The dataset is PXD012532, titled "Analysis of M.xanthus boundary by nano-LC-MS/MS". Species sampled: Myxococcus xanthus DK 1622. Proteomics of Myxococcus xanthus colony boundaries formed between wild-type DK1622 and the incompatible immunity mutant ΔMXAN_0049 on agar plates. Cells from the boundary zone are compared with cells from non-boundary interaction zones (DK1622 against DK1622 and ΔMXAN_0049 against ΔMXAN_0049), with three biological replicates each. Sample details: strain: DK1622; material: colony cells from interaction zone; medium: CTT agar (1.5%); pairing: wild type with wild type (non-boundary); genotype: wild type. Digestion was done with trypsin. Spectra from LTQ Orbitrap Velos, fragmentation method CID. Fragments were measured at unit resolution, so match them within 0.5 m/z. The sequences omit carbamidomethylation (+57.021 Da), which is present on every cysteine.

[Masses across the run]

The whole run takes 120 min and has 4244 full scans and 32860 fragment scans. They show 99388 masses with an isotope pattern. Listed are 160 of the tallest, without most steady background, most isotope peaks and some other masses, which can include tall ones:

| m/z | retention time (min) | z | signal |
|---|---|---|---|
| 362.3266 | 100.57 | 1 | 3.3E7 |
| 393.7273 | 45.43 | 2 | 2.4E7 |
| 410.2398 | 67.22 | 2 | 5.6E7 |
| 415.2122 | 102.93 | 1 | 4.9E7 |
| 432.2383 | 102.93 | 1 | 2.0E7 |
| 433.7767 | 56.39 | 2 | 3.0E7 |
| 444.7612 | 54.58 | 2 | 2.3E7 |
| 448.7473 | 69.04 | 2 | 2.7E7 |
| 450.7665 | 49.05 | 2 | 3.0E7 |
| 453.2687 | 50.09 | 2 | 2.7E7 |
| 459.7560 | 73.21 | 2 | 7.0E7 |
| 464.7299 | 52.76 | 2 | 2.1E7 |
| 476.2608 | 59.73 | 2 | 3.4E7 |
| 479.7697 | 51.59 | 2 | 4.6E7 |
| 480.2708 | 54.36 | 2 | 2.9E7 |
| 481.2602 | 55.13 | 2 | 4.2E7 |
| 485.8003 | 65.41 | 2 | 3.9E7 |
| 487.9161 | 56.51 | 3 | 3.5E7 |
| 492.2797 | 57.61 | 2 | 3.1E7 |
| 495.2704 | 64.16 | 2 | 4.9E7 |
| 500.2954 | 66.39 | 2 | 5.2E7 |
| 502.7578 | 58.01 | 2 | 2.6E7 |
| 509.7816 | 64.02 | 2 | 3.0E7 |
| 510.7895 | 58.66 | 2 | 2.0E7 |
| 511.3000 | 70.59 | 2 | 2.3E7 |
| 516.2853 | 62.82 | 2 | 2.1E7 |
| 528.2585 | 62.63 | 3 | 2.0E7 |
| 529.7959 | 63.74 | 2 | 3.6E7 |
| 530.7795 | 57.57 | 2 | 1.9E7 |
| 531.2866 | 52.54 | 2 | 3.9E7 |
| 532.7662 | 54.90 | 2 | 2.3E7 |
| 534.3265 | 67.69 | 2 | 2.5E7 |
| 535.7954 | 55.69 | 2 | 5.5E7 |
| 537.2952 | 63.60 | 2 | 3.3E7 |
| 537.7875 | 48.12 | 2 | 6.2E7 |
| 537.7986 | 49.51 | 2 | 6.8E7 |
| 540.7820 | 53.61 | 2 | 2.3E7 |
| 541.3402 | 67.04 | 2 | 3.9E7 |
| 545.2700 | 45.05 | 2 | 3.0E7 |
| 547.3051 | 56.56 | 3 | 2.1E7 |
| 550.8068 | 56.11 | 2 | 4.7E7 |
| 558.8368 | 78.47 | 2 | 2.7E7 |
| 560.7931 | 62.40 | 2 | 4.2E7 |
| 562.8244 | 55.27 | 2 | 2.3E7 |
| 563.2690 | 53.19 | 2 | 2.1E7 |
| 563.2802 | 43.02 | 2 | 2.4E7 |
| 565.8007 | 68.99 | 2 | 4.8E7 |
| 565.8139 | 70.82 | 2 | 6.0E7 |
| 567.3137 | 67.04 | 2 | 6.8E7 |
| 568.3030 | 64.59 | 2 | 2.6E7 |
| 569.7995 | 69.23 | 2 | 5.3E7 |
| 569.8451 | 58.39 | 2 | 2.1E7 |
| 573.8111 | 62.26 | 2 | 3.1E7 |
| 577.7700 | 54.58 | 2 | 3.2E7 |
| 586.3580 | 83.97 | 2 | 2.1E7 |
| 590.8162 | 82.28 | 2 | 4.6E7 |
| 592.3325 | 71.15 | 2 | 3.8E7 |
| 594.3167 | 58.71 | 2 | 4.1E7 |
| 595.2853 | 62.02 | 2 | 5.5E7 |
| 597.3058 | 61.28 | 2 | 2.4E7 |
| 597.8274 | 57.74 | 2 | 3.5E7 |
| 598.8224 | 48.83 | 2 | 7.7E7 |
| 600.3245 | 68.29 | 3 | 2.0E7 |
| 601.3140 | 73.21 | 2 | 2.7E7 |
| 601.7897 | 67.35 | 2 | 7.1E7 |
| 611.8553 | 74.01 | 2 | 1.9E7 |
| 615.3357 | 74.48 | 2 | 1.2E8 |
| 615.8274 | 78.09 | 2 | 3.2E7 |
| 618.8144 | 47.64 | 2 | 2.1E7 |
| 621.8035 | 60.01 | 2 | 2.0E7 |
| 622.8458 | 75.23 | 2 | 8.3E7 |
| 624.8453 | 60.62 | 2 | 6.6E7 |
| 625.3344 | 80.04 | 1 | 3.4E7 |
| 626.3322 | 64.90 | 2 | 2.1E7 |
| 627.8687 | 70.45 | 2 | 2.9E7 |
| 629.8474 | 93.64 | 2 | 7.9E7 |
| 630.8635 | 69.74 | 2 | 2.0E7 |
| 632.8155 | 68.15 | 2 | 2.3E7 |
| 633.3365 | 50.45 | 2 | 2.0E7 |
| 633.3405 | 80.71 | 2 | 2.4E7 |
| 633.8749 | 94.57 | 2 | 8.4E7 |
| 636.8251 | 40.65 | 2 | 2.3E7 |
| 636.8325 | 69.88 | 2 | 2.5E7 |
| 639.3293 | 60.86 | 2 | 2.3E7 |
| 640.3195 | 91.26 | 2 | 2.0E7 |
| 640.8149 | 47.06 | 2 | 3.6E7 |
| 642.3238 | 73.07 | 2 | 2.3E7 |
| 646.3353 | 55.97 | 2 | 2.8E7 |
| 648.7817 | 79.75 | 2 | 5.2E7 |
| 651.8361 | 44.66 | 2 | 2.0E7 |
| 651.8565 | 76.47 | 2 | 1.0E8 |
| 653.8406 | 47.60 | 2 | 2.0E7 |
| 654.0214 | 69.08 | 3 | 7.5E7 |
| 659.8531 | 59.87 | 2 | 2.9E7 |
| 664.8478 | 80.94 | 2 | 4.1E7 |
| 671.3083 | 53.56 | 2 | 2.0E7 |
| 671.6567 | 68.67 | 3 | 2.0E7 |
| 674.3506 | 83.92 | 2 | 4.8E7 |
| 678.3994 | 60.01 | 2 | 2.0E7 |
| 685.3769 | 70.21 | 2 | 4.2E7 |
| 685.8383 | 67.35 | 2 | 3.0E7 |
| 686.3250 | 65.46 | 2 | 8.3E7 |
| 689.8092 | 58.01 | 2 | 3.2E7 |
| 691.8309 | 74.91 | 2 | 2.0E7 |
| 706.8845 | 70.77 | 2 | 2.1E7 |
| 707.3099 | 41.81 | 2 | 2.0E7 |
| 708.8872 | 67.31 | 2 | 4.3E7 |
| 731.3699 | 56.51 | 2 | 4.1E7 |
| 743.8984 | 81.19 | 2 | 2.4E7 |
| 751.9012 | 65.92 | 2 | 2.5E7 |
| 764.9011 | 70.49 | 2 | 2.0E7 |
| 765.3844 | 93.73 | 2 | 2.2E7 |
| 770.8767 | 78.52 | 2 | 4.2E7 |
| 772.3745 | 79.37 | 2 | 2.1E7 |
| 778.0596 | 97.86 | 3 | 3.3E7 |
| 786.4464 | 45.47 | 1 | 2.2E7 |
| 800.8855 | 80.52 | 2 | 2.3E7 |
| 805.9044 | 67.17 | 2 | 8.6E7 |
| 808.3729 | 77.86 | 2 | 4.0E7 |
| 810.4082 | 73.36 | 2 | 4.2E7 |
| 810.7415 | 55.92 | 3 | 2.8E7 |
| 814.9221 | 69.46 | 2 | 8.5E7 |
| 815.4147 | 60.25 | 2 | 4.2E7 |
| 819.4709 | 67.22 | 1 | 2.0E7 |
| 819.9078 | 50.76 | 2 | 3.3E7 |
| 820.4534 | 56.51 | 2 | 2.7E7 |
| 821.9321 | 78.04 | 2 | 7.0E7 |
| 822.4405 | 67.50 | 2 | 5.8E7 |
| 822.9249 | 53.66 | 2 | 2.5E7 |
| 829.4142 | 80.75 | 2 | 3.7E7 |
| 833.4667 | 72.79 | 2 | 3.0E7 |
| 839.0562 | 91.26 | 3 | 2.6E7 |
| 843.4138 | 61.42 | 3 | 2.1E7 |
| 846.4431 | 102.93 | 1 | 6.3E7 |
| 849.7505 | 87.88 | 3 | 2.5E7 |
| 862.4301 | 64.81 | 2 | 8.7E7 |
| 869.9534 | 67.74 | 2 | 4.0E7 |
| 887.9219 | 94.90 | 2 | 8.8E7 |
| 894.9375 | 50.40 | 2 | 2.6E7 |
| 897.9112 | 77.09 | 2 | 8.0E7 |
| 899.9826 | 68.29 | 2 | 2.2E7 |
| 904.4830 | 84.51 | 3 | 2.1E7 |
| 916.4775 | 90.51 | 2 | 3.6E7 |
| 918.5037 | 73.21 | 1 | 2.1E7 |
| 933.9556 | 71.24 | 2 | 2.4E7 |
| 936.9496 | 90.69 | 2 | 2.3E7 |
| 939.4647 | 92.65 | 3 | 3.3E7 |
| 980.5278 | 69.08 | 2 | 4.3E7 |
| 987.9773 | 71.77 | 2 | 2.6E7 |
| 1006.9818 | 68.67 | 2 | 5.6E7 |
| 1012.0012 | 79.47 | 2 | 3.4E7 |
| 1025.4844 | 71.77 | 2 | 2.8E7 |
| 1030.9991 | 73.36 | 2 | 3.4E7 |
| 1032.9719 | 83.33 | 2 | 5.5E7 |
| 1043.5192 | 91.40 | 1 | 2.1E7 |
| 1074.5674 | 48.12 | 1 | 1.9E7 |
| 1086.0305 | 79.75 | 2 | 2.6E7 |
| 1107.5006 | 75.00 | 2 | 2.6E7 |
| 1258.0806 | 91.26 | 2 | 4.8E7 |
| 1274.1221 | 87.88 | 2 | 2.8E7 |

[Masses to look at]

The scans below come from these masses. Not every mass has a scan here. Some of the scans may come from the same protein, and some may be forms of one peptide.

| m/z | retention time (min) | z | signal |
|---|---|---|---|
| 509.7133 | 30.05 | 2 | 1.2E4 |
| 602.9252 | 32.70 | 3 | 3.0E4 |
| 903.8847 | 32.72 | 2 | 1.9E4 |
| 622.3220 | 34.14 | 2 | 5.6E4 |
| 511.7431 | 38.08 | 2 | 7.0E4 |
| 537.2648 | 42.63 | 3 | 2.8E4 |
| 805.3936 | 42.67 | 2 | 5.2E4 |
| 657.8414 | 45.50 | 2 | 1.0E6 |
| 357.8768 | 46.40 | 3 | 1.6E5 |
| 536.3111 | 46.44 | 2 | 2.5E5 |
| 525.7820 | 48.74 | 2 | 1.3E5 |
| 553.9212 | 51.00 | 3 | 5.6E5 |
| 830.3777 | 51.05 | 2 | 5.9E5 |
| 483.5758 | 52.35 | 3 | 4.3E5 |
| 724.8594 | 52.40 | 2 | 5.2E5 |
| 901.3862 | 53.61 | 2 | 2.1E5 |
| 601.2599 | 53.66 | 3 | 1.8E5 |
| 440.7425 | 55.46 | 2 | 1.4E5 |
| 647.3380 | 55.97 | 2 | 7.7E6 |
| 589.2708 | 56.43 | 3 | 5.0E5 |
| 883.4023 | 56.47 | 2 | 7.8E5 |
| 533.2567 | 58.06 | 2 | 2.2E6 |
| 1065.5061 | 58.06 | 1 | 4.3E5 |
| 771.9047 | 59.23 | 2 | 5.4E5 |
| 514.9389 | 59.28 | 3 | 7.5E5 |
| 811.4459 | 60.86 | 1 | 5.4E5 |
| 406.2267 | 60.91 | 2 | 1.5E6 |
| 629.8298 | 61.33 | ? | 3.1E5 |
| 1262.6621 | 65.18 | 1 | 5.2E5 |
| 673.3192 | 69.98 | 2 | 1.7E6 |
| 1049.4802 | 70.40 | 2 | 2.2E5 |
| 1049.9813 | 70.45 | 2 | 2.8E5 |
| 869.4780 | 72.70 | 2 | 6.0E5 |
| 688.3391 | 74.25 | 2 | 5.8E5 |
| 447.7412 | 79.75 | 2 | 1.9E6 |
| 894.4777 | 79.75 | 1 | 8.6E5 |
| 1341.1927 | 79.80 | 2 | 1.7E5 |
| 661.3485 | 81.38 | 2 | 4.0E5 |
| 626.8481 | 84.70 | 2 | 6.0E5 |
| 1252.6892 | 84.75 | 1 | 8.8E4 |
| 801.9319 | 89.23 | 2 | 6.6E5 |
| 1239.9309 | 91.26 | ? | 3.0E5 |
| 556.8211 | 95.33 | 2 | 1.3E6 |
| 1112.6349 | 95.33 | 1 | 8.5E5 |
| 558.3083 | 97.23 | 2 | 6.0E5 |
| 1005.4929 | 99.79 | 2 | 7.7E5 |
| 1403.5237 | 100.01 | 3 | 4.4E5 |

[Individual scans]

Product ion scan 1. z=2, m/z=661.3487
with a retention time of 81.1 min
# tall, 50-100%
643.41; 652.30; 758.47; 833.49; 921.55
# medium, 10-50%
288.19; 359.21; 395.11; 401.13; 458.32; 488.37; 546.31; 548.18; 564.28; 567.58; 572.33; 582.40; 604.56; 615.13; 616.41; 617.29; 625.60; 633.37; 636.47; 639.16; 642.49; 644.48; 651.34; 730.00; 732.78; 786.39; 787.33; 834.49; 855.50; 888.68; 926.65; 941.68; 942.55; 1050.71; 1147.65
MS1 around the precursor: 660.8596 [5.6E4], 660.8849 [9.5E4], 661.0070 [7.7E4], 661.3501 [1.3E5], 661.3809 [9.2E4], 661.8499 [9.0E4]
Best match: ASIEYWNVALR (confident)
Protein: Alginate export domain-containing protein (MXAN_3830, Q1D5R1)
Labelled peaks:
mz,ion
288.19,y2
359.21,y3
401.13,b4
458.32,y4
546.31,b5-H2O
564.28,b5
572.33,y5
582.40,y9++
652.30,precursor-H2O++
758.47,y6
921.55,y7
1050.71,y8
1147.65,b10

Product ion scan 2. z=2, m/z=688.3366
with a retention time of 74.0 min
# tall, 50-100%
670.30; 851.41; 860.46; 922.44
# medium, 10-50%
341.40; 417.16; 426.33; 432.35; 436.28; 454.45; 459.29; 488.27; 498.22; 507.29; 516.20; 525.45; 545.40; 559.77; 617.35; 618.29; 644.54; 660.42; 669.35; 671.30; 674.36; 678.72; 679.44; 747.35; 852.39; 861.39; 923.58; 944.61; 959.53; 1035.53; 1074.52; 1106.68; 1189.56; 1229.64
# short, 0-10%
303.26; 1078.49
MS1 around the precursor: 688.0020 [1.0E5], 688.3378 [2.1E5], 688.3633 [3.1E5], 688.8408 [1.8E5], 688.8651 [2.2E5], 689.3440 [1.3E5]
Best match: VSDDVWEIEGVK (confident)
Protein: Acyl-CoA dehydrogenase (MXAN_0422, Q1DF80)
Labelled peaks:
mz,ion
303.26,y3
417.16,b4
432.35,y4
488.27,a5
498.22,b5-H2O
516.20,b5
545.40,y5
674.36,y6
679.44,precursor-H2O++
860.46,y7
861.39,y7 isotope
959.53,y8
1074.52,y9
1189.56,y10
1229.64,b11

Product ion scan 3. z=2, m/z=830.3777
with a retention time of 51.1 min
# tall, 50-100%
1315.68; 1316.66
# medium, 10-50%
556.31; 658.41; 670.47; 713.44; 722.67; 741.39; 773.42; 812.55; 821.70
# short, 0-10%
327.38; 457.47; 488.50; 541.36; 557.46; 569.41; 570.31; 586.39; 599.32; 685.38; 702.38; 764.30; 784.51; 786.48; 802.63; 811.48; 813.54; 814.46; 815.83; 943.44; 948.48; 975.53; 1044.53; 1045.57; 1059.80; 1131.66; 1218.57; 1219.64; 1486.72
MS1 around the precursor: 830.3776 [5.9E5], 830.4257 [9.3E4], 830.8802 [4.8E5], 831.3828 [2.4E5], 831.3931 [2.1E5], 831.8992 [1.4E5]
Best match: TDKPSSTEEEYFAR (confident)
Protein: Transcription factor zinc-finger domain-containing protein (MXAN_1461, Q1DCA5)
Labelled peaks:
mz,ion
556.31,y4
557.46,y4 isotope
599.32,b6-NH3
658.41,y11++
685.38,y5
713.44,y12-H2O++
722.67,y12++
814.46,y6
821.70,precursor-H2O++
943.44,y7
975.53,b9
1044.53,y8
1045.57,y8 isotope
1131.66,y9
1218.57,y10
1219.64,y10 isotope
1315.68,y11
1316.66,y11 isotope

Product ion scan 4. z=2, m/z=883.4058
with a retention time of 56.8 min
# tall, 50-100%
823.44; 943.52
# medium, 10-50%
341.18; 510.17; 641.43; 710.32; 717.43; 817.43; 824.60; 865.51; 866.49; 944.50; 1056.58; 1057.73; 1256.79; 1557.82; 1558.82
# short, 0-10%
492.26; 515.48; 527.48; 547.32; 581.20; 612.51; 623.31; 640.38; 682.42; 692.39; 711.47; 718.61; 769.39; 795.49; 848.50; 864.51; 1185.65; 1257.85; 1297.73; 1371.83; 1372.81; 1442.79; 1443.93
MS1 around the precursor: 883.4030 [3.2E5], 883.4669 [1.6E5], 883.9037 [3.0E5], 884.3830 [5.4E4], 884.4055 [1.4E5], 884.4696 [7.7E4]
Best match: HADADAEIPEGLGDEAR (confident)
Protein: Phosphohistidine phosphatase SixA (MXAN_5338, Q1D1I5)
Labelled peaks:
mz,ion
492.26,b5-H2O
510.17,b5
547.32,y5
581.20,b6
682.42,a7
692.39,b7-H2O
710.32,b7
711.47,b7 isotope
717.43,y7
718.61,y7 isotope
795.49,a8
823.44,b8
824.60,b8 isotope
943.52,y9
944.50,y9 isotope
1056.58,y10
1057.73,y10 isotope
1185.65,y11
1256.79,y12
1257.85,y12 isotope
1371.83,y13
1442.79,y14
1443.93,y14 isotope
1557.82,y15
1558.82,y15 isotope

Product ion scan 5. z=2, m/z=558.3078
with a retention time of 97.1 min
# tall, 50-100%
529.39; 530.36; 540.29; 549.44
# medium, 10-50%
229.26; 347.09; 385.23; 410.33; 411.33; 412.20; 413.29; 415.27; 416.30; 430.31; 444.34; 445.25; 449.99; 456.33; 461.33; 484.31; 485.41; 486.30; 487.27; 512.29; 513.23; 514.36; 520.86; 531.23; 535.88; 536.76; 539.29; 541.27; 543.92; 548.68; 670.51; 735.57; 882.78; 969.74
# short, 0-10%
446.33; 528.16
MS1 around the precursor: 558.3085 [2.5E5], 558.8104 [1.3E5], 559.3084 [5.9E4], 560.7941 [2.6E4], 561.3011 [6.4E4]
Best match: none found

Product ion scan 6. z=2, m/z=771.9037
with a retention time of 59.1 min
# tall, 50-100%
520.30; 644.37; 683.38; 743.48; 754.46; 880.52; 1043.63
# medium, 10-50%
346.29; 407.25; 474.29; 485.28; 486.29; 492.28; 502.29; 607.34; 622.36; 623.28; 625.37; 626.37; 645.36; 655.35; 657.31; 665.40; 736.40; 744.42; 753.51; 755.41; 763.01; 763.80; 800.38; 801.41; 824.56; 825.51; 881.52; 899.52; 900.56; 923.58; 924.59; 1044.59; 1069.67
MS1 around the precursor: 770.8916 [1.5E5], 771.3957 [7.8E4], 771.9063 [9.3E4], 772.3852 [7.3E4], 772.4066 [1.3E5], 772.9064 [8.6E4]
Best match: LGESIYHVGLQGNR (confident)
Protein: Acyl-CoA dehydrogenase (MXAN_0422, Q1DF80)
Labelled peaks:
mz,ion
346.29,y3
474.29,y4
622.36,y11++
644.37,y6
645.36,y6 isotope
743.48,y7
744.42,y7 isotope
763.01,precursor-H2O++
800.38,b7
801.41,b7 isotope
880.52,y8
881.52,y8 isotope
899.52,b8
900.56,b8 isotope
1043.63,y9
1044.59,y9 isotope
1069.67,b10

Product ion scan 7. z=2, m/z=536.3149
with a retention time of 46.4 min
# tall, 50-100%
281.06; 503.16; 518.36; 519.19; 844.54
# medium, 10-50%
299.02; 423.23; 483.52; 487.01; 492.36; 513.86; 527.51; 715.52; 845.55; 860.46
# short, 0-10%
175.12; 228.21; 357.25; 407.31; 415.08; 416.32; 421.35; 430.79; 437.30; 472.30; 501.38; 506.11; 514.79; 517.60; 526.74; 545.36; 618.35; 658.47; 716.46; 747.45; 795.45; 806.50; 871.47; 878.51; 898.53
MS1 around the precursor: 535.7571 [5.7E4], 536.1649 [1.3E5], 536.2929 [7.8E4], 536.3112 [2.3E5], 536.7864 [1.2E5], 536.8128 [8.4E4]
Best match: VKEGLEQLR (confident)
Protein: Uncharacterized protein (MXAN_6673, Q1CXT3)
Labelled peaks:
mz,ion
175.12,y1
228.21,b2
357.25,b3
416.32,y3
487.01,y8++
527.51,precursor-H2O++
545.36,y4
658.47,y5
715.52,y6
716.46,y6 isotope
844.54,y7
845.55,y7 isotope

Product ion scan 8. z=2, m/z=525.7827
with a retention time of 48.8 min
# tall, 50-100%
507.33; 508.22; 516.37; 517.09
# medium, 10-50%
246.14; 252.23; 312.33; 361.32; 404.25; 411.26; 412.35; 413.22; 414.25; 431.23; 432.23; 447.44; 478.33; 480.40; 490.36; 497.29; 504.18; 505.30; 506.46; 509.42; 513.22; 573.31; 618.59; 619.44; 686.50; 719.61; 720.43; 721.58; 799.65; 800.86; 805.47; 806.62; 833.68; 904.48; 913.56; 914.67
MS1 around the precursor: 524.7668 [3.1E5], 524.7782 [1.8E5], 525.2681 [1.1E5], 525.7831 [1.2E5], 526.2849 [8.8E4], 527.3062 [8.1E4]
Best match: HNIIPDDVK (confident)
Protein: M20 (Carboxypeptidase Ss1) subfamily protein (MXAN_5097, Q1D272)
Labelled peaks:
mz,ion
246.14,y2
252.23,b2
361.32,y3
478.33,b4
516.37,precursor-H2O++
573.31,y5
686.50,y6
799.65,y7
805.47,b7
806.62,b7 isotope
904.48,b8
913.56,y8
914.67,y8 isotope

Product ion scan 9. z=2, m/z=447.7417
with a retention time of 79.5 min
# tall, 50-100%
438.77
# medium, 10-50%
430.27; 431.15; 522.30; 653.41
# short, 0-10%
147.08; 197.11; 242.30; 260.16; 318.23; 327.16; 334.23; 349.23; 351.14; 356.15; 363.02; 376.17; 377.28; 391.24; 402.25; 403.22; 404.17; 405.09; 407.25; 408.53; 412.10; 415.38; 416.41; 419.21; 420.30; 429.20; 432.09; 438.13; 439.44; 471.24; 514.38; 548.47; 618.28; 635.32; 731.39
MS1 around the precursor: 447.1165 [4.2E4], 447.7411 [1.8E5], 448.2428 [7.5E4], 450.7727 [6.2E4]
Best match: QLMDFLK (probable)
Protein: Uncharacterized protein (MXAN_6673, Q1CXT3)
Labelled peaks:
mz,ion
147.08,y1
260.16,y2
327.16,y5++
356.15,b3-NH3
407.25,y3
438.77,precursor-H2O++
439.44,precursor-NH3++
471.24,b4-NH3
522.30,y4
618.28,b5-NH3
653.41,y5
731.39,b6-NH3

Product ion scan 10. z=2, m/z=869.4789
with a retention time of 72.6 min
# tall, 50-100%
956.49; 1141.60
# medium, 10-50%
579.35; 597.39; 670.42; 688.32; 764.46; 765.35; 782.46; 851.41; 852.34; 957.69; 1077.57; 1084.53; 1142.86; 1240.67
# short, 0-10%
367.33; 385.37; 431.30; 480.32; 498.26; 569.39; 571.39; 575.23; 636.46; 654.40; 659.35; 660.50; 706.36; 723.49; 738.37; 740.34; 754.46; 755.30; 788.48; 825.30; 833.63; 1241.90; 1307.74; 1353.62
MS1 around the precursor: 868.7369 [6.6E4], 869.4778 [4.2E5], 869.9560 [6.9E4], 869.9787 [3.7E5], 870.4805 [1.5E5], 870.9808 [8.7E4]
Best match: GTLLLVGQPAEEVGAGAR (probable)
Protein: M20 (Carboxypeptidase Ss1) subfamily protein (MXAN_5097, Q1D272)
Labelled peaks:
mz,ion
367.33,b4-H2O
385.37,b4
431.30,y5
480.32,b5-H2O
498.26,b5
569.39,a6
571.39,y12++
579.35,b6-H2O
597.39,b6
636.46,b7-H2O
654.40,b7
659.35,y7
754.46,a8
764.46,b8-H2O
782.46,b8
788.48,y8
956.49,y10
1084.53,y11
1141.60,y12
1240.67,y13
1307.74,b13
1353.62,y14

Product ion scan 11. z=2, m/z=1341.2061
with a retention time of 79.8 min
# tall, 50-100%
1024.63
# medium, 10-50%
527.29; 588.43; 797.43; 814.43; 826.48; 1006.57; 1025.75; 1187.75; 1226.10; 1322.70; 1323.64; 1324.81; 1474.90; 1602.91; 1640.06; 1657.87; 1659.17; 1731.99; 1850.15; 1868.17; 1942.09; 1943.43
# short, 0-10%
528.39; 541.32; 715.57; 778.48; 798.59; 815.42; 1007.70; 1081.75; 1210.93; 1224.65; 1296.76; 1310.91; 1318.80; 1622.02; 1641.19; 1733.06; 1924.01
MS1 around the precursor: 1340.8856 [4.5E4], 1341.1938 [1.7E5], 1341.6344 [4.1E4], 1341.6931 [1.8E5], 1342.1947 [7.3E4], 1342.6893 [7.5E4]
Best match: LVLATQNPIEQEGTYPLPEAQVDR (probable)
Protein: ATPase, AAA family (MXAN_5666, Q1D0L9)
Labelled peaks:
mz,ion
588.43,y5
797.43,y7-NH3
798.59,y7-NH3 isotope
814.43,y7
815.42,y7 isotope
1006.57,y9-H2O
1007.70,y9-H2O isotope
1024.63,y9
1025.75,y9 isotope
1187.75,y10
1318.80,b12-H2O
1474.90,y13
1602.91,y14
1640.06,b15-H2O
1641.19,b15-H2O isotope
1657.87,b15
1731.99,y15
1733.06,y15 isotope
1850.15,b17-H2O
1868.17,b17
1924.01,y17-H2O
1942.09,y17

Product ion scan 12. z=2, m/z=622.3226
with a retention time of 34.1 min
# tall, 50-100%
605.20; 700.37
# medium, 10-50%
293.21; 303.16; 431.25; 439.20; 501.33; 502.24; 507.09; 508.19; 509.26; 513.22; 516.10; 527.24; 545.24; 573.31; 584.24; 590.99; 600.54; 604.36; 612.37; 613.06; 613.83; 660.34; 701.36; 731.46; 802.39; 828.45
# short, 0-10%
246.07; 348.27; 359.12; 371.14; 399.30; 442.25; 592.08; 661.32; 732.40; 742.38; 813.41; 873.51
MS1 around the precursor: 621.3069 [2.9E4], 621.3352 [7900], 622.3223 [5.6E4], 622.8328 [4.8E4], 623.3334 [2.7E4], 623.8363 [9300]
Best match: LEQAAASAAQQR (confident)
Protein: Transcription factor zinc-finger domain-containing protein (MXAN_1461, Q1DCA5)
Labelled peaks:
mz,ion
303.16,y2
371.14,b3
431.25,y3
442.25,b4
501.33,y10++
502.24,y4
513.22,b5
573.31,y5
584.24,b6
660.34,y6
661.32,y6 isotope
731.46,y7
732.40,y7 isotope
742.38,b8
802.39,y8
813.41,b9
873.51,y9

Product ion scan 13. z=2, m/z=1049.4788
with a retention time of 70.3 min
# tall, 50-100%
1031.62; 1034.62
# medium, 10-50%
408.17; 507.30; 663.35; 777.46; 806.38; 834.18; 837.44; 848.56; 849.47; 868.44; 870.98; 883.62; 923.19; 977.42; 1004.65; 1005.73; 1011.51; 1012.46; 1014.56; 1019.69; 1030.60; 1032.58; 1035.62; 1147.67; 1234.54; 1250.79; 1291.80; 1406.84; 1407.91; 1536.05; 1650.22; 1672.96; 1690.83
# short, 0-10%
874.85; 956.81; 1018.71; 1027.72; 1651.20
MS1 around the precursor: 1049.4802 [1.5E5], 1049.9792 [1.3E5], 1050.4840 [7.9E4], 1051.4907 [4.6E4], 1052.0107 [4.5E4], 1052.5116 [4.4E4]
Best match: YWVNEDGSLGEANGVVCTK (confident)
Protein: Acyl-CoA dehydrogenase (MXAN_0422, Q1DF80)
Labelled peaks:
mz,ion
408.17,y3
507.30,y4
663.35,y6
777.46,y7
848.56,y8
849.47,y8 isotope
977.42,y9
1034.62,y10
1035.62,y10 isotope
1147.67,y11
1291.80,y13
1406.84,y14
1407.91,y14 isotope
1690.83,b16

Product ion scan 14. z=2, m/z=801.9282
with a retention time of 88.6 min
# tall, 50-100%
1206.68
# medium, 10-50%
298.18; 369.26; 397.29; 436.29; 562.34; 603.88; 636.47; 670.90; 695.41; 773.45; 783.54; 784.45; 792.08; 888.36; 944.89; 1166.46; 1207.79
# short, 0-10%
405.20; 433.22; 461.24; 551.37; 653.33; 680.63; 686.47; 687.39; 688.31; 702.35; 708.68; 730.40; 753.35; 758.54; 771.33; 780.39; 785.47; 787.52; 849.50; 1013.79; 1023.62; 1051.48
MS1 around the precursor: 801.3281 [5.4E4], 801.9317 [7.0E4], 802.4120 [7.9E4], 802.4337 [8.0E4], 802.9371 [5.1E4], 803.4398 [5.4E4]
Best match: IIAVPGEFFDVNPGK (probable)
Protein: Aminotransferase, class I (MXAN_1560, Q1DC11)
Labelled peaks:
mz,ion
298.18,b3
369.26,a4
397.29,b4
551.37,b6
603.88,y11++
653.33,y12++
680.63,b7
1206.68,y11
1207.79,y11 isotope

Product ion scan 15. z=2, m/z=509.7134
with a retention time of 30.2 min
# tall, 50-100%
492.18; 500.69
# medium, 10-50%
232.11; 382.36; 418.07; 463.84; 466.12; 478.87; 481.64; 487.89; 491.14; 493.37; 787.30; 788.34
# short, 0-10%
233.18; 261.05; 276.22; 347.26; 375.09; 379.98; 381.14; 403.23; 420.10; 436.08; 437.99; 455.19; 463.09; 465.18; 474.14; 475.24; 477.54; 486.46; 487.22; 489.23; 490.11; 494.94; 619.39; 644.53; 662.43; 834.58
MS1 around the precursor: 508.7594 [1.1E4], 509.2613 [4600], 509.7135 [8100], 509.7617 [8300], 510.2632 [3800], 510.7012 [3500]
Best match: EMGGEPADGR (possible)
Protein: DUF1588 domain-containing protein (HNV28_29905, A0A7Y4INN7), if the peptide is right
Labelled peaks:
mz,ion
232.11,y2
261.05,b2
375.09,b4
418.07,y4
500.69,precursor-H2O++
787.30,b8
788.34,b8 isotope

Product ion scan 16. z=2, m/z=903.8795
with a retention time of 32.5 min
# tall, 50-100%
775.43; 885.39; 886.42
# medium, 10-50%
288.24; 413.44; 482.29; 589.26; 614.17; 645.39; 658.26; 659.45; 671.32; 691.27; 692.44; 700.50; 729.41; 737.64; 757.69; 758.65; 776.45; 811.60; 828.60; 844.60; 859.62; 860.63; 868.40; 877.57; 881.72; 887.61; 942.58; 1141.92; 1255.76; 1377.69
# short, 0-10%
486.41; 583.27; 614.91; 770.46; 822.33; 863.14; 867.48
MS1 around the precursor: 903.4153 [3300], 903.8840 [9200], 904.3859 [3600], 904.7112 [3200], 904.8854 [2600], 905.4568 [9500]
Best match: YEN(+0.98)GSGGAQNVDNSHTR (probable)
Protein: Alginate export domain-containing protein (MXAN_3830, Q1D5R1)
Labelled peaks:
mz,ion
413.44,y3
482.29,y4-H2O
700.50,y14++
729.41,y6
737.64,b8
757.69,y15++ or b15-H2O++
811.60,y7-NH3
822.33,y16++
828.60,y7
942.58,y8
1255.76,y12
1377.69,b14-NH3

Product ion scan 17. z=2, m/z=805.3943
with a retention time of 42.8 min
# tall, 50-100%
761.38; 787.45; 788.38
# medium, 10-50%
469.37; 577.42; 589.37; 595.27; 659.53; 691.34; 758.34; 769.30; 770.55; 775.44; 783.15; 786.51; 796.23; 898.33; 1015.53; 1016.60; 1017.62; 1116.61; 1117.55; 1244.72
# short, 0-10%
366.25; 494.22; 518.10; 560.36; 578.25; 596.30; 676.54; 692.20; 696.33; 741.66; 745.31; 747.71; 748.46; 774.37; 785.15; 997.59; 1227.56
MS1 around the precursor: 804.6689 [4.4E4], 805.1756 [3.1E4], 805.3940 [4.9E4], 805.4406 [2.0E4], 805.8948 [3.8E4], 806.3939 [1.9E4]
Best match: DLHQTPELSNQEAK (confident)
Protein: M20 (Carboxypeptidase Ss1) subfamily protein (MXAN_5097, Q1D272)
Labelled peaks:
mz,ion
366.25,b3
494.22,b4
577.42,b5-H2O
589.37,y5
595.27,b5
596.30,b5 isotope
676.54,y6
691.34,y12++
747.71,y13++
796.23,precursor-H2O++
997.59,y9-H2O
1015.53,y9
1016.60,y9 isotope
1116.61,y10
1227.56,y11-NH3
1244.72,y11

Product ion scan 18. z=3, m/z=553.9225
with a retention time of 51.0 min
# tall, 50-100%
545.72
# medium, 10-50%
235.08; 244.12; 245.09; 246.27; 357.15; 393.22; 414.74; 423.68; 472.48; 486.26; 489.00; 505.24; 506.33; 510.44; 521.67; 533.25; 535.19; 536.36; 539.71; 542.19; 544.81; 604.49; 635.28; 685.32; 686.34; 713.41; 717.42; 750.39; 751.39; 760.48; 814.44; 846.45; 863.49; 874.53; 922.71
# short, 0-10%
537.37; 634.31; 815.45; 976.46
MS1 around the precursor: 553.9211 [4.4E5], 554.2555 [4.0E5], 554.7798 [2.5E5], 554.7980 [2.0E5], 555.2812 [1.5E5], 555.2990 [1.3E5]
Best match: TDKPSSTEEEYFAR (probable)
Protein: Transcription factor zinc-finger domain-containing protein (MXAN_1461, Q1DCA5)
Labelled peaks:
mz,ion
393.22,y3
414.74,b8-H2O++
423.68,b8++
472.48,y7++
634.31,b11++
685.32,y5
686.34,y5 isotope
713.41,y12-H2O++
717.42,b7
814.44,y6
815.45,y6 isotope
846.45,b8

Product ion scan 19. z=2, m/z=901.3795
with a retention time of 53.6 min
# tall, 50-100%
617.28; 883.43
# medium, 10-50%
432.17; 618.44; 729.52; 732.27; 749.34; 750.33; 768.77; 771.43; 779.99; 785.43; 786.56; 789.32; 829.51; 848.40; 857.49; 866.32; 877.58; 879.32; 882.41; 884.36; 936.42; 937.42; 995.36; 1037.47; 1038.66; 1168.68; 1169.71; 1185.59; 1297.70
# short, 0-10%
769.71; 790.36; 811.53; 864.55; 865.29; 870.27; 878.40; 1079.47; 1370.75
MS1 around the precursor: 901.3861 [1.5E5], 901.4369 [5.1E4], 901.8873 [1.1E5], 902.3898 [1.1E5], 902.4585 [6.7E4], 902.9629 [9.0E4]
Best match: GSVTCEMTFGDGKPCR (probable)
Protein: Acyl-CoA dehydrogenase (MXAN_0422, Q1DF80)
Labelled peaks:
mz,ion
432.17,y3
617.28,y5
618.44,y5 isotope
729.52,y12++
732.27,y6
779.99,y13++
789.32,y7
790.36,y7 isotope
829.51,y14++
848.40,b8-H2O
866.32,b8
936.42,y8
937.42,y8 isotope
995.36,b9-H2O
1037.47,y9
1038.66,y9 isotope
1297.70,y11

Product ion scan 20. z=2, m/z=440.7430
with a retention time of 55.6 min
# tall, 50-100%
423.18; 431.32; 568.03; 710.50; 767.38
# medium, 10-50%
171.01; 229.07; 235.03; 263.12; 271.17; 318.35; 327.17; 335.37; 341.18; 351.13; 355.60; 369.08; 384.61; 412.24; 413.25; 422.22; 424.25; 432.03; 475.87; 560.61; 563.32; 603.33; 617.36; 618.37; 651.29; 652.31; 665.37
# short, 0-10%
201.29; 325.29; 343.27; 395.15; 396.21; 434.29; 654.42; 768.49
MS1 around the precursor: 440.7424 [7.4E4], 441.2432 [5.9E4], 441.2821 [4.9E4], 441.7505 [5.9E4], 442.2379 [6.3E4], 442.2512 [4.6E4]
Best match: LGFEVTSK (probable)
Protein: M20 (Carboxypeptidase Ss1) subfamily protein (MXAN_5097, Q1D272)
Labelled peaks:
mz,ion
171.01,b2
318.35,b3
335.37,y3
384.61,y7++
431.32,precursor-H2O++
434.29,y4
563.32,y5
710.50,y6
767.38,y7
768.49,y7 isotope

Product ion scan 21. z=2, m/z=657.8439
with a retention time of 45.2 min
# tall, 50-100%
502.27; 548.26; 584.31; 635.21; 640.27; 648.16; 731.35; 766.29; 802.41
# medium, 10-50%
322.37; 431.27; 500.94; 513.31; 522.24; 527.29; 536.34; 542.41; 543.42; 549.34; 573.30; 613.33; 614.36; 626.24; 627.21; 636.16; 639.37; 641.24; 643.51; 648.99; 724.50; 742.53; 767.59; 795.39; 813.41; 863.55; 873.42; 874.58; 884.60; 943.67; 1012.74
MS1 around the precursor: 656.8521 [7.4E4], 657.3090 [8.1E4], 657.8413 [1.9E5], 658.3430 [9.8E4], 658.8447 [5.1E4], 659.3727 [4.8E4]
Relative to scan 12, the neutral mass is about 71.04 Da heavier. Shared peaks include that scan's y3, y4, y5, y7, y8 and y9. Moved by the same mass: that scan's b4 to 513.31 (b5 here), b5 to 584.31 (b6 here), b8 to 813.41 (b9 here).
Best match: ALEQAAASAAQQR (confident)
Protein: Transcription factor zinc-finger domain-containing protein (MXAN_1461, Q1DCA5)
Labelled peaks:
mz,ion
431.27,y3
502.27,y4
513.31,b5
573.30,y5
584.31,b6
613.33,y12-H2O++
731.35,y7
795.39,b9-H2O
802.41,y8
813.41,b9
873.42,y9
874.58,y9 isotope

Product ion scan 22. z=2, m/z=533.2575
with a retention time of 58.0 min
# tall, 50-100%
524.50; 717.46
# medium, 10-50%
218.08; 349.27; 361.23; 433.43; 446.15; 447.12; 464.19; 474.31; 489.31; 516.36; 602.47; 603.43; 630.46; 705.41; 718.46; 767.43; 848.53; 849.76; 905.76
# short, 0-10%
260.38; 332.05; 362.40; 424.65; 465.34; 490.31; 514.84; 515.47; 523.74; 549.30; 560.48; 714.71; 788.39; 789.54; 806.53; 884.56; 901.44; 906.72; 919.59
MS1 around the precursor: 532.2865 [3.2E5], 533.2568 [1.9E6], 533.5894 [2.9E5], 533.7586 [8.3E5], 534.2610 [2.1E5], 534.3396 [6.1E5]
Best match: CGMDLQTLK (confident)
Protein: Transcription factor zinc-finger domain-containing protein (MXAN_1461, Q1DCA5)
Labelled peaks:
mz,ion
218.08,b2
260.38,y2
332.05,b3-NH3
349.27,b3
361.23,y3
362.40,y3 isotope
424.65,y7++
446.15,b4-H2O
464.19,b4
465.34,b4 isotope
489.31,y4
490.31,y4 isotope
524.50,precursor-H2O++
549.30,a5
602.47,y5
603.43,y5 isotope
705.41,b6
717.46,y6
718.46,y6 isotope
788.39,b7-H2O
789.54,b7-NH3
806.53,b7
848.53,y7
901.44,b8-H2O
905.76,y8
906.72,y8 isotope
919.59,b8

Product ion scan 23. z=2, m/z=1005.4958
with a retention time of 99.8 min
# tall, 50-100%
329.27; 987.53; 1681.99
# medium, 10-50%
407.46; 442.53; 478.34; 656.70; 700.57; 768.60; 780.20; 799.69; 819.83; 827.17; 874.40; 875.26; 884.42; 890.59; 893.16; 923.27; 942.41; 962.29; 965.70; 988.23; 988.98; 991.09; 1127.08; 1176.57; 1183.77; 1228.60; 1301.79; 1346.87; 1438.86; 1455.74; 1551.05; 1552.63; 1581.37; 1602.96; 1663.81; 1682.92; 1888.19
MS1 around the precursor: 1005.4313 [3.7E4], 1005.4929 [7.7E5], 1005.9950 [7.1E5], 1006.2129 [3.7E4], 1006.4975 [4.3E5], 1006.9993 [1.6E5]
Best match: EGN(+0.98)GASFYDALLDTLIPGR (likely)
Protein: Alginate export domain-containing protein (MXAN_3830, Q1D5R1), if the peptide is right
Labelled peaks:
mz,ion
329.27,y3
442.53,y4
656.70,y6
884.42,y8
942.41,b9
1183.77,y11
1346.87,y12
1455.74,b14
1663.81,b16-H2O
1681.99,b16
1682.92,b16 isotope

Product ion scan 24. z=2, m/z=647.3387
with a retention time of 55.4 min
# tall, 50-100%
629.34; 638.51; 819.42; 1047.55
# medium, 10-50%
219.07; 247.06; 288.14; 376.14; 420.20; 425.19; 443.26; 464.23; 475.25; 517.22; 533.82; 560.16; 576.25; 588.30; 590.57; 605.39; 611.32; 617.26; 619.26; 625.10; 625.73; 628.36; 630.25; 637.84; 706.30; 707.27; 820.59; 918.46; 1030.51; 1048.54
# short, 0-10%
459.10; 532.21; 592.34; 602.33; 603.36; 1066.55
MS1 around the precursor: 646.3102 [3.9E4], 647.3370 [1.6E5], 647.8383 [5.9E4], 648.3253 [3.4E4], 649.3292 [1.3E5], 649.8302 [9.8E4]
Best match: FVEVLNQETSK (confident)
Protein: ATPase, AAA family (MXAN_5666, Q1D0L9)
Labelled peaks:
mz,ion
219.07,a2
247.06,b2
376.14,b3
464.23,y4
475.25,b4
588.30,b5
592.34,y5
638.51,precursor-H2O++
706.30,y6
707.27,y6 isotope
819.42,y7
820.59,y7 isotope
918.46,y8
1030.51,y9-NH3
1047.55,y9
1048.54,y9 isotope

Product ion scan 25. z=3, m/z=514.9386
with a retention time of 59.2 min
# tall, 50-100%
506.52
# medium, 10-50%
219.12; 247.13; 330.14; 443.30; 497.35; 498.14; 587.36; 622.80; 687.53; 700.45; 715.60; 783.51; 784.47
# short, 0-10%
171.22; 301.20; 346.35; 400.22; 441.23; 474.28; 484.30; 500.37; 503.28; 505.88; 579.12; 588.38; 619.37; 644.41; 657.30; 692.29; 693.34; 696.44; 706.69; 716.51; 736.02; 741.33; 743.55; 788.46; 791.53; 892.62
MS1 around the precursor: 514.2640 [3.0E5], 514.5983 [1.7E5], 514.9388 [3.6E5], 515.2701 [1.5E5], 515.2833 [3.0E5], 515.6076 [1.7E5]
Same neutral mass as scan 6, at another charge and at about the same time. The peaks in common include scan 6's y3, y4, y6, y7 and y11++.
Best match: LGESIYHVGLQGNR (confident)
Protein: Acyl-CoA dehydrogenase (MXAN_0422, Q1DF80)
Labelled peaks:
mz,ion
171.22,b2
346.35,y3
474.28,y4
500.37,b5
579.12,y10++
587.36,y5
588.38,y5 isotope
622.80,y11++
644.41,y6
715.60,y13++
743.55,y7

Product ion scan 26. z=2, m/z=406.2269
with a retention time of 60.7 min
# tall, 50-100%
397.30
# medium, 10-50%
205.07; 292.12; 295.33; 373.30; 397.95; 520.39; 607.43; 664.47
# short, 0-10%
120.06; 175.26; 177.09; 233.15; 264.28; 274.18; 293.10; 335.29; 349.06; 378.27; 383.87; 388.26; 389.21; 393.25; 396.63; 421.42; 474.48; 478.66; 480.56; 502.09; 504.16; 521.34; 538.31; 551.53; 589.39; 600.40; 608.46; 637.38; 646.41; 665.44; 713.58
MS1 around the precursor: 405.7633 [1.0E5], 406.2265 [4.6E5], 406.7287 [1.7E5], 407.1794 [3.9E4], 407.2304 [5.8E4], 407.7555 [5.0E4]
Best match: FGSFVVR (confident)
Protein: Alginate export domain-containing protein (MXAN_3830, Q1D5R1)
Labelled peaks:
mz,ion
175.26,y1
177.09,a2
205.07,b2
264.28,a3
292.12,b3
295.33,y5-H2O++
373.30,y3
397.30,precursor-H2O++
520.39,y4
521.34,y4 isotope
538.31,b5
589.39,y5-H2O
607.43,y5
608.46,y5 isotope
637.38,b6
646.41,y6-H2O
664.47,y6
665.44,y6 isotope

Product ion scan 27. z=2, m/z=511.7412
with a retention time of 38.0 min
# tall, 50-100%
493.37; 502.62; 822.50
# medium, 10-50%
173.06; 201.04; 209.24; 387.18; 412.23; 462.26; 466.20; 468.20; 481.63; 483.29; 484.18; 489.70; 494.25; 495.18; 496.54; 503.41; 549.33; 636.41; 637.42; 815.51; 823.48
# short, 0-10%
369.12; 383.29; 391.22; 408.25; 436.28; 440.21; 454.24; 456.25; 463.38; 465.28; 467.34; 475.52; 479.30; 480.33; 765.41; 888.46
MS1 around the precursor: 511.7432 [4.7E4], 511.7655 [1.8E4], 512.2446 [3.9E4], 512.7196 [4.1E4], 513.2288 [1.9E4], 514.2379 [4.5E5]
Best match: AEGESSPAFK (confident)
Protein: Phosphohistidine phosphatase SixA (MXAN_5338, Q1D1I5)
Labelled peaks:
mz,ion
173.06,a2
201.04,b2
369.12,b4-H2O
383.29,y7++
387.18,b4
456.25,b5-H2O
462.26,y4
502.62,precursor-H2O++
549.33,y5
636.41,y6
637.42,y6 isotope
765.41,y7
822.50,y8
823.48,y8 isotope

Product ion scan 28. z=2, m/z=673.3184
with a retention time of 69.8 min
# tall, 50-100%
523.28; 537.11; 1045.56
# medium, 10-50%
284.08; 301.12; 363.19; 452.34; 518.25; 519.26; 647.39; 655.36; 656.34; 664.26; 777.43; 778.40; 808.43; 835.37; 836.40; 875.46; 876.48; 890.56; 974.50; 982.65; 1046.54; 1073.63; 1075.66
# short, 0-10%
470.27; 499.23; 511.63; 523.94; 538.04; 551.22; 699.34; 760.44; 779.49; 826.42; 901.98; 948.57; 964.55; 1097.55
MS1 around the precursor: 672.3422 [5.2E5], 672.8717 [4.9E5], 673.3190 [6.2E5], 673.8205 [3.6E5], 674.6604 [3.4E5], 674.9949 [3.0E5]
Best match: WNPLGMETQNR (confident)
Protein: Alginate export domain-containing protein (MXAN_3830, Q1D5R1)
Labelled peaks:
mz,ion
284.08,b2-NH3
301.12,b2
518.25,y4
523.28,y9++
551.22,b5-NH3
647.39,y5
664.26,precursor-H2O++
699.34,b6
778.40,y6
779.49,y6 isotope
835.37,y7
836.40,y7 isotope
948.57,y8
1045.56,y9
1046.54,y9 isotope

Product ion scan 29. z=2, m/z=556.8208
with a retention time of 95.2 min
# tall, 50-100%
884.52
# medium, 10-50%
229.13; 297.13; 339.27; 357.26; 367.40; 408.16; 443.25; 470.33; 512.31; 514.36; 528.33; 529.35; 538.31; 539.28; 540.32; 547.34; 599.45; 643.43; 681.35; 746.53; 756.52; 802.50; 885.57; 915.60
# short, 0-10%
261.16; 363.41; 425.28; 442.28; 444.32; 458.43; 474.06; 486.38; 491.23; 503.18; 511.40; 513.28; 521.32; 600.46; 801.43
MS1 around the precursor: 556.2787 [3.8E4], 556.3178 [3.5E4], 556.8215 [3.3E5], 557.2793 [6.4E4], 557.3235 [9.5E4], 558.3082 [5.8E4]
Best match: IGPVFEIQPL (confident)
Protein: Alginate export domain-containing protein (MXAN_3830, Q1D5R1)
Labelled peaks:
mz,ion
229.13,y2
339.27,a4 or y3-H2O
357.26,y3
367.40,b4
470.33,y4
486.38,a5
514.36,b5
599.45,y5
600.46,y5 isotope
643.43,b6
746.53,y6
756.52,b7
884.52,b8
885.57,b8 isotope

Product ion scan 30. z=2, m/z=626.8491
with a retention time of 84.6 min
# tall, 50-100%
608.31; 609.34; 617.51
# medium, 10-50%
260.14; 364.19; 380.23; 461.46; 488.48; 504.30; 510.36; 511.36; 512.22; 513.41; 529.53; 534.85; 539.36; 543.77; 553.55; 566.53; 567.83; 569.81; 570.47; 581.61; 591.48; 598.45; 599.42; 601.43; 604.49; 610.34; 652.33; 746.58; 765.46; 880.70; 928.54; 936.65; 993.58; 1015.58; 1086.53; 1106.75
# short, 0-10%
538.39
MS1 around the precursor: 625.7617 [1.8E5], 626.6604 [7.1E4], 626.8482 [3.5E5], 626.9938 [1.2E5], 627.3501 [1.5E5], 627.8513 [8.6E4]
Best match: AAPGQQVLDIIQ (confident)
Protein: Phosphohistidine phosphatase SixA (MXAN_5338, Q1D1I5)
Labelled peaks:
mz,ion
260.14,y2
601.43,y5
617.51,precursor-H2O++
652.33,b7
765.46,b8
993.58,b10
1106.75,b11

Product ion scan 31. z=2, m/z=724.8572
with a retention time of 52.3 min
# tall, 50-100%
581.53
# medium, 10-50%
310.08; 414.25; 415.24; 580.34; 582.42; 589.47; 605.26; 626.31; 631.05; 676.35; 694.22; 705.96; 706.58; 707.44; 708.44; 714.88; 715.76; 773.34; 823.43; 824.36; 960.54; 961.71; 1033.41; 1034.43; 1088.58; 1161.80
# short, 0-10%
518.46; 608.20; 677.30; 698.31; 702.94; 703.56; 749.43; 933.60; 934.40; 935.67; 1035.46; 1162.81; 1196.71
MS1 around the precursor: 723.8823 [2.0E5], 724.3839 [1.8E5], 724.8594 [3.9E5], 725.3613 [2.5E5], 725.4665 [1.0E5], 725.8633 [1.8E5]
Best match: TSTAQHFASLTER (confident)
Protein: Phosphohistidine phosphatase SixA (MXAN_5338, Q1D1I5)
Labelled peaks:
mz,ion
518.46,y4
580.34,y10++
605.26,y5
608.20,b6-H2O
626.31,b6
631.05,y11++
676.35,y6
677.30,y6 isotope
773.34,b7
823.43,y7
824.36,y7 isotope
960.54,y8
961.71,y8 isotope
1088.58,y9

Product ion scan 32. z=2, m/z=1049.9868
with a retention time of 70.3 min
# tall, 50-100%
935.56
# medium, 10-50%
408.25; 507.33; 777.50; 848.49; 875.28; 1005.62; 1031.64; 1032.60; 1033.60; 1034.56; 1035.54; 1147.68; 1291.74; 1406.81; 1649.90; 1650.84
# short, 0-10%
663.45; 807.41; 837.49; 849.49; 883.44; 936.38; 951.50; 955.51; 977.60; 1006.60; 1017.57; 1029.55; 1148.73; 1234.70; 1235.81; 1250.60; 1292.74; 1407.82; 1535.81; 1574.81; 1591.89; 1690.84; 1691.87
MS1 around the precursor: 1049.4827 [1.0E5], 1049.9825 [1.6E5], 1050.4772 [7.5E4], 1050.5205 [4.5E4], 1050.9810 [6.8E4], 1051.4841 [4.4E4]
Best match: YWVNEDGSLGEANGVVCTK at M+1 (confident)
Protein: Acyl-CoA dehydrogenase (MXAN_0422, Q1DF80)
Labelled peaks:
mz,ion
408.25,y3
507.33,y4
663.45,y6
777.50,y7
807.41,b6
848.49,y8
849.49,y8 isotope
875.28,y17++
951.50,b8
977.60,y9
1017.57,y10-NH3
1034.56,y10
1035.54,y10 isotope
1147.68,y11
1148.73,y11 isotope
1234.70,y12
1235.81,y12 isotope
1250.60,b11
1291.74,y13
1292.74,y13 isotope
1406.81,y14
1407.82,y14 isotope
1535.81,y15
1574.81,b15-NH3
1591.89,b15
1649.90,y16
1650.84,y16 isotope
1690.84,b16
1691.87,b16 isotope

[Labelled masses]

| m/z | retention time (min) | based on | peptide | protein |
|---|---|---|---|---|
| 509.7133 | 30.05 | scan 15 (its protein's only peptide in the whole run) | EMGGEPADGR (only a guess) | DUF1588 domain-containing protein (A0A7Y4INN7), if the peptide is right (rests on one peptide) |
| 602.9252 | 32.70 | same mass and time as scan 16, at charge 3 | YEN(+0.98)GSGGAQNVDNSHTR | Alginate export domain-containing protein (Q1D5R1) |
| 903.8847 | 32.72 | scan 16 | YEN(+0.98)GSGGAQNVDNSHTR | Alginate export domain-containing protein (Q1D5R1) |
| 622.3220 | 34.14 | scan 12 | LEQAAASAAQQR | Transcription factor zinc-finger domain-containing protein (Q1DCA5) |
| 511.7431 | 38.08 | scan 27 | AEGESSPAFK | Phosphohistidine phosphatase SixA (Q1D1I5) |
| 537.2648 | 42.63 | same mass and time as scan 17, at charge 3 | DLHQTPELSNQEAK | M20 (Carboxypeptidase Ss1) subfamily protein (Q1D272) |
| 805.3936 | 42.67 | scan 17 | DLHQTPELSNQEAK | M20 (Carboxypeptidase Ss1) subfamily protein (Q1D272) |
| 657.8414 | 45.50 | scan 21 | ALEQAAASAAQQR | Transcription factor zinc-finger domain-containing protein (Q1DCA5) |
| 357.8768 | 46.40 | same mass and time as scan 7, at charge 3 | VKEGLEQLR | Uncharacterized protein (Q1CXT3) |
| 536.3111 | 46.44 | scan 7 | VKEGLEQLR | Uncharacterized protein (Q1CXT3) |
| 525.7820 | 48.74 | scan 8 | HNIIPDDVK | M20 (Carboxypeptidase Ss1) subfamily protein (Q1D272) |
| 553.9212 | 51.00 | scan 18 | TDKPSSTEEEYFAR | Transcription factor zinc-finger domain-containing protein (Q1DCA5) |
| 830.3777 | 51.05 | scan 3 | TDKPSSTEEEYFAR | Transcription factor zinc-finger domain-containing protein (Q1DCA5) |
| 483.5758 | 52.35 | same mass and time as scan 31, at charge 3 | TSTAQHFASLTER | Phosphohistidine phosphatase SixA (Q1D1I5) |
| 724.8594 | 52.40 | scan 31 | TSTAQHFASLTER | Phosphohistidine phosphatase SixA (Q1D1I5) |
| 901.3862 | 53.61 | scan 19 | GSVTCEMTFGDGKPCR | Acyl-CoA dehydrogenase (Q1DF80) |
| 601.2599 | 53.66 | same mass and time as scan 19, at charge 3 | GSVTCEMTFGDGKPCR | Acyl-CoA dehydrogenase (Q1DF80) |
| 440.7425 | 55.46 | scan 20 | LGFEVTSK | M20 (Carboxypeptidase Ss1) subfamily protein (Q1D272) |
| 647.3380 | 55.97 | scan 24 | FVEVLNQETSK | ATPase, AAA family (Q1D0L9) |
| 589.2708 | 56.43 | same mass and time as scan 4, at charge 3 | HADADAEIPEGLGDEAR | Phosphohistidine phosphatase SixA (Q1D1I5) |
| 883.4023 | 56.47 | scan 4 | HADADAEIPEGLGDEAR | Phosphohistidine phosphatase SixA (Q1D1I5) |
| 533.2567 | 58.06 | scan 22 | CGMDLQTLK | Transcription factor zinc-finger domain-containing protein (Q1DCA5) |
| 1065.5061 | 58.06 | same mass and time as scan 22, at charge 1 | CGMDLQTLK | Transcription factor zinc-finger domain-containing protein (Q1DCA5) |
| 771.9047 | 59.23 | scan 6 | LGESIYHVGLQGNR | Acyl-CoA dehydrogenase (Q1DF80) |
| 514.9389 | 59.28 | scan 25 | LGESIYHVGLQGNR | Acyl-CoA dehydrogenase (Q1DF80) |
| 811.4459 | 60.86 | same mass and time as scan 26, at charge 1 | FGSFVVR | Alginate export domain-containing protein (Q1D5R1) |
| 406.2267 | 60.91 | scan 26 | FGSFVVR | Alginate export domain-containing protein (Q1D5R1) |
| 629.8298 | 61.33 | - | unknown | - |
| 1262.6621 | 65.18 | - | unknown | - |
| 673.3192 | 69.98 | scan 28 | WNPLGMETQNR | Alginate export domain-containing protein (Q1D5R1) |
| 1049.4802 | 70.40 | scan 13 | YWVNEDGSLGEANGVVCTK | Acyl-CoA dehydrogenase (Q1DF80) |
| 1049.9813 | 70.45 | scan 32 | YWVNEDGSLGEANGVVCTK at M+1 | Acyl-CoA dehydrogenase (Q1DF80) |
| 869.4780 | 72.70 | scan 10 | GTLLLVGQPAEEVGAGAR | M20 (Carboxypeptidase Ss1) subfamily protein (Q1D272) |
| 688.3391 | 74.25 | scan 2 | VSDDVWEIEGVK | Acyl-CoA dehydrogenase (Q1DF80) |
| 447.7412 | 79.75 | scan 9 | QLMDFLK | Uncharacterized protein (Q1CXT3) |
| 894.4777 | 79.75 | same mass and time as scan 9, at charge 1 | QLMDFLK | Uncharacterized protein (Q1CXT3) |
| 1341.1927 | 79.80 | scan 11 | LVLATQNPIEQEGTYPLPEAQVDR | ATPase, AAA family (Q1D0L9) |
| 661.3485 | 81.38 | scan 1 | ASIEYWNVALR | Alginate export domain-containing protein (Q1D5R1) |
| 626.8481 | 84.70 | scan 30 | AAPGQQVLDIIQ | Phosphohistidine phosphatase SixA (Q1D1I5) |
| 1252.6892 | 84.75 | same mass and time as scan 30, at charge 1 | AAPGQQVLDIIQ | Phosphohistidine phosphatase SixA (Q1D1I5) |
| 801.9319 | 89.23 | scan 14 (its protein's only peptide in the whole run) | IIAVPGEFFDVNPGK | Aminotransferase, class I (Q1DC11) (rests on one peptide) |
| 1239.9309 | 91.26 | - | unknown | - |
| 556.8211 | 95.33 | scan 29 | IGPVFEIQPL | Alginate export domain-containing protein (Q1D5R1) |
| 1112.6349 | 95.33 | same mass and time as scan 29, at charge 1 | IGPVFEIQPL | Alginate export domain-containing protein (Q1D5R1) |
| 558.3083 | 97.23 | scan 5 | unknown | - |
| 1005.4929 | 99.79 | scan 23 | EGN(+0.98)GASFYDALLDTLIPGR (uncertain) | Alginate export domain-containing protein (Q1D5R1), if the peptide is right |
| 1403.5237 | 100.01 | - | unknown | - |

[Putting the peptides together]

- Scans 1, 16, 26, 28 and 29: 5 peptides of Alginate export domain-containing protein (MXAN_3830, Q1D5R1). These scans cover residues 70-80, 115-124, 185-191, 194-204 and 254-270 of its 325 residues. Scan 23 may belong here too.
- Scans 2, 6, 13, 19, 25 and 32: 4 peptides of Acyl-CoA dehydrogenase (MXAN_0422, Q1DF80). These scans cover residues 186-197, 237-255, 264-279 and 516-529 of its 604 residues.
- Scans 3, 12, 18, 21 and 22: 4 peptides of Transcription factor zinc-finger domain-containing protein (MXAN_1461, Q1DCA5). These scans cover residues 11-24, 34-46 and 60-68 of its 116 residues.
- Scans 4, 27, 30 and 31: 4 peptides of Phosphohistidine phosphatase SixA (MXAN_5338, Q1D1I5). These scans cover residues 8-24, 32-44, 140-149 and 154-165 of its 165 residues.
- Scans 7 and 9: 2 peptides of Uncharacterized protein (MXAN_6673, Q1CXT3). These scans cover residues 46-52 and 85-93 of its 207 residues.
- Scans 8, 10, 17 and 20: 4 peptides of M20 (Carboxypeptidase Ss1) subfamily protein (MXAN_5097, Q1D272). These scans cover residues 46-59, 71-78, 160-177 and 279-287 of its 437 residues.
- Scans 11 and 24: 2 peptides of ATPase, AAA family (MXAN_5666, Q1D0L9). These scans cover residues 18-28 and 153-176 of its 329 residues.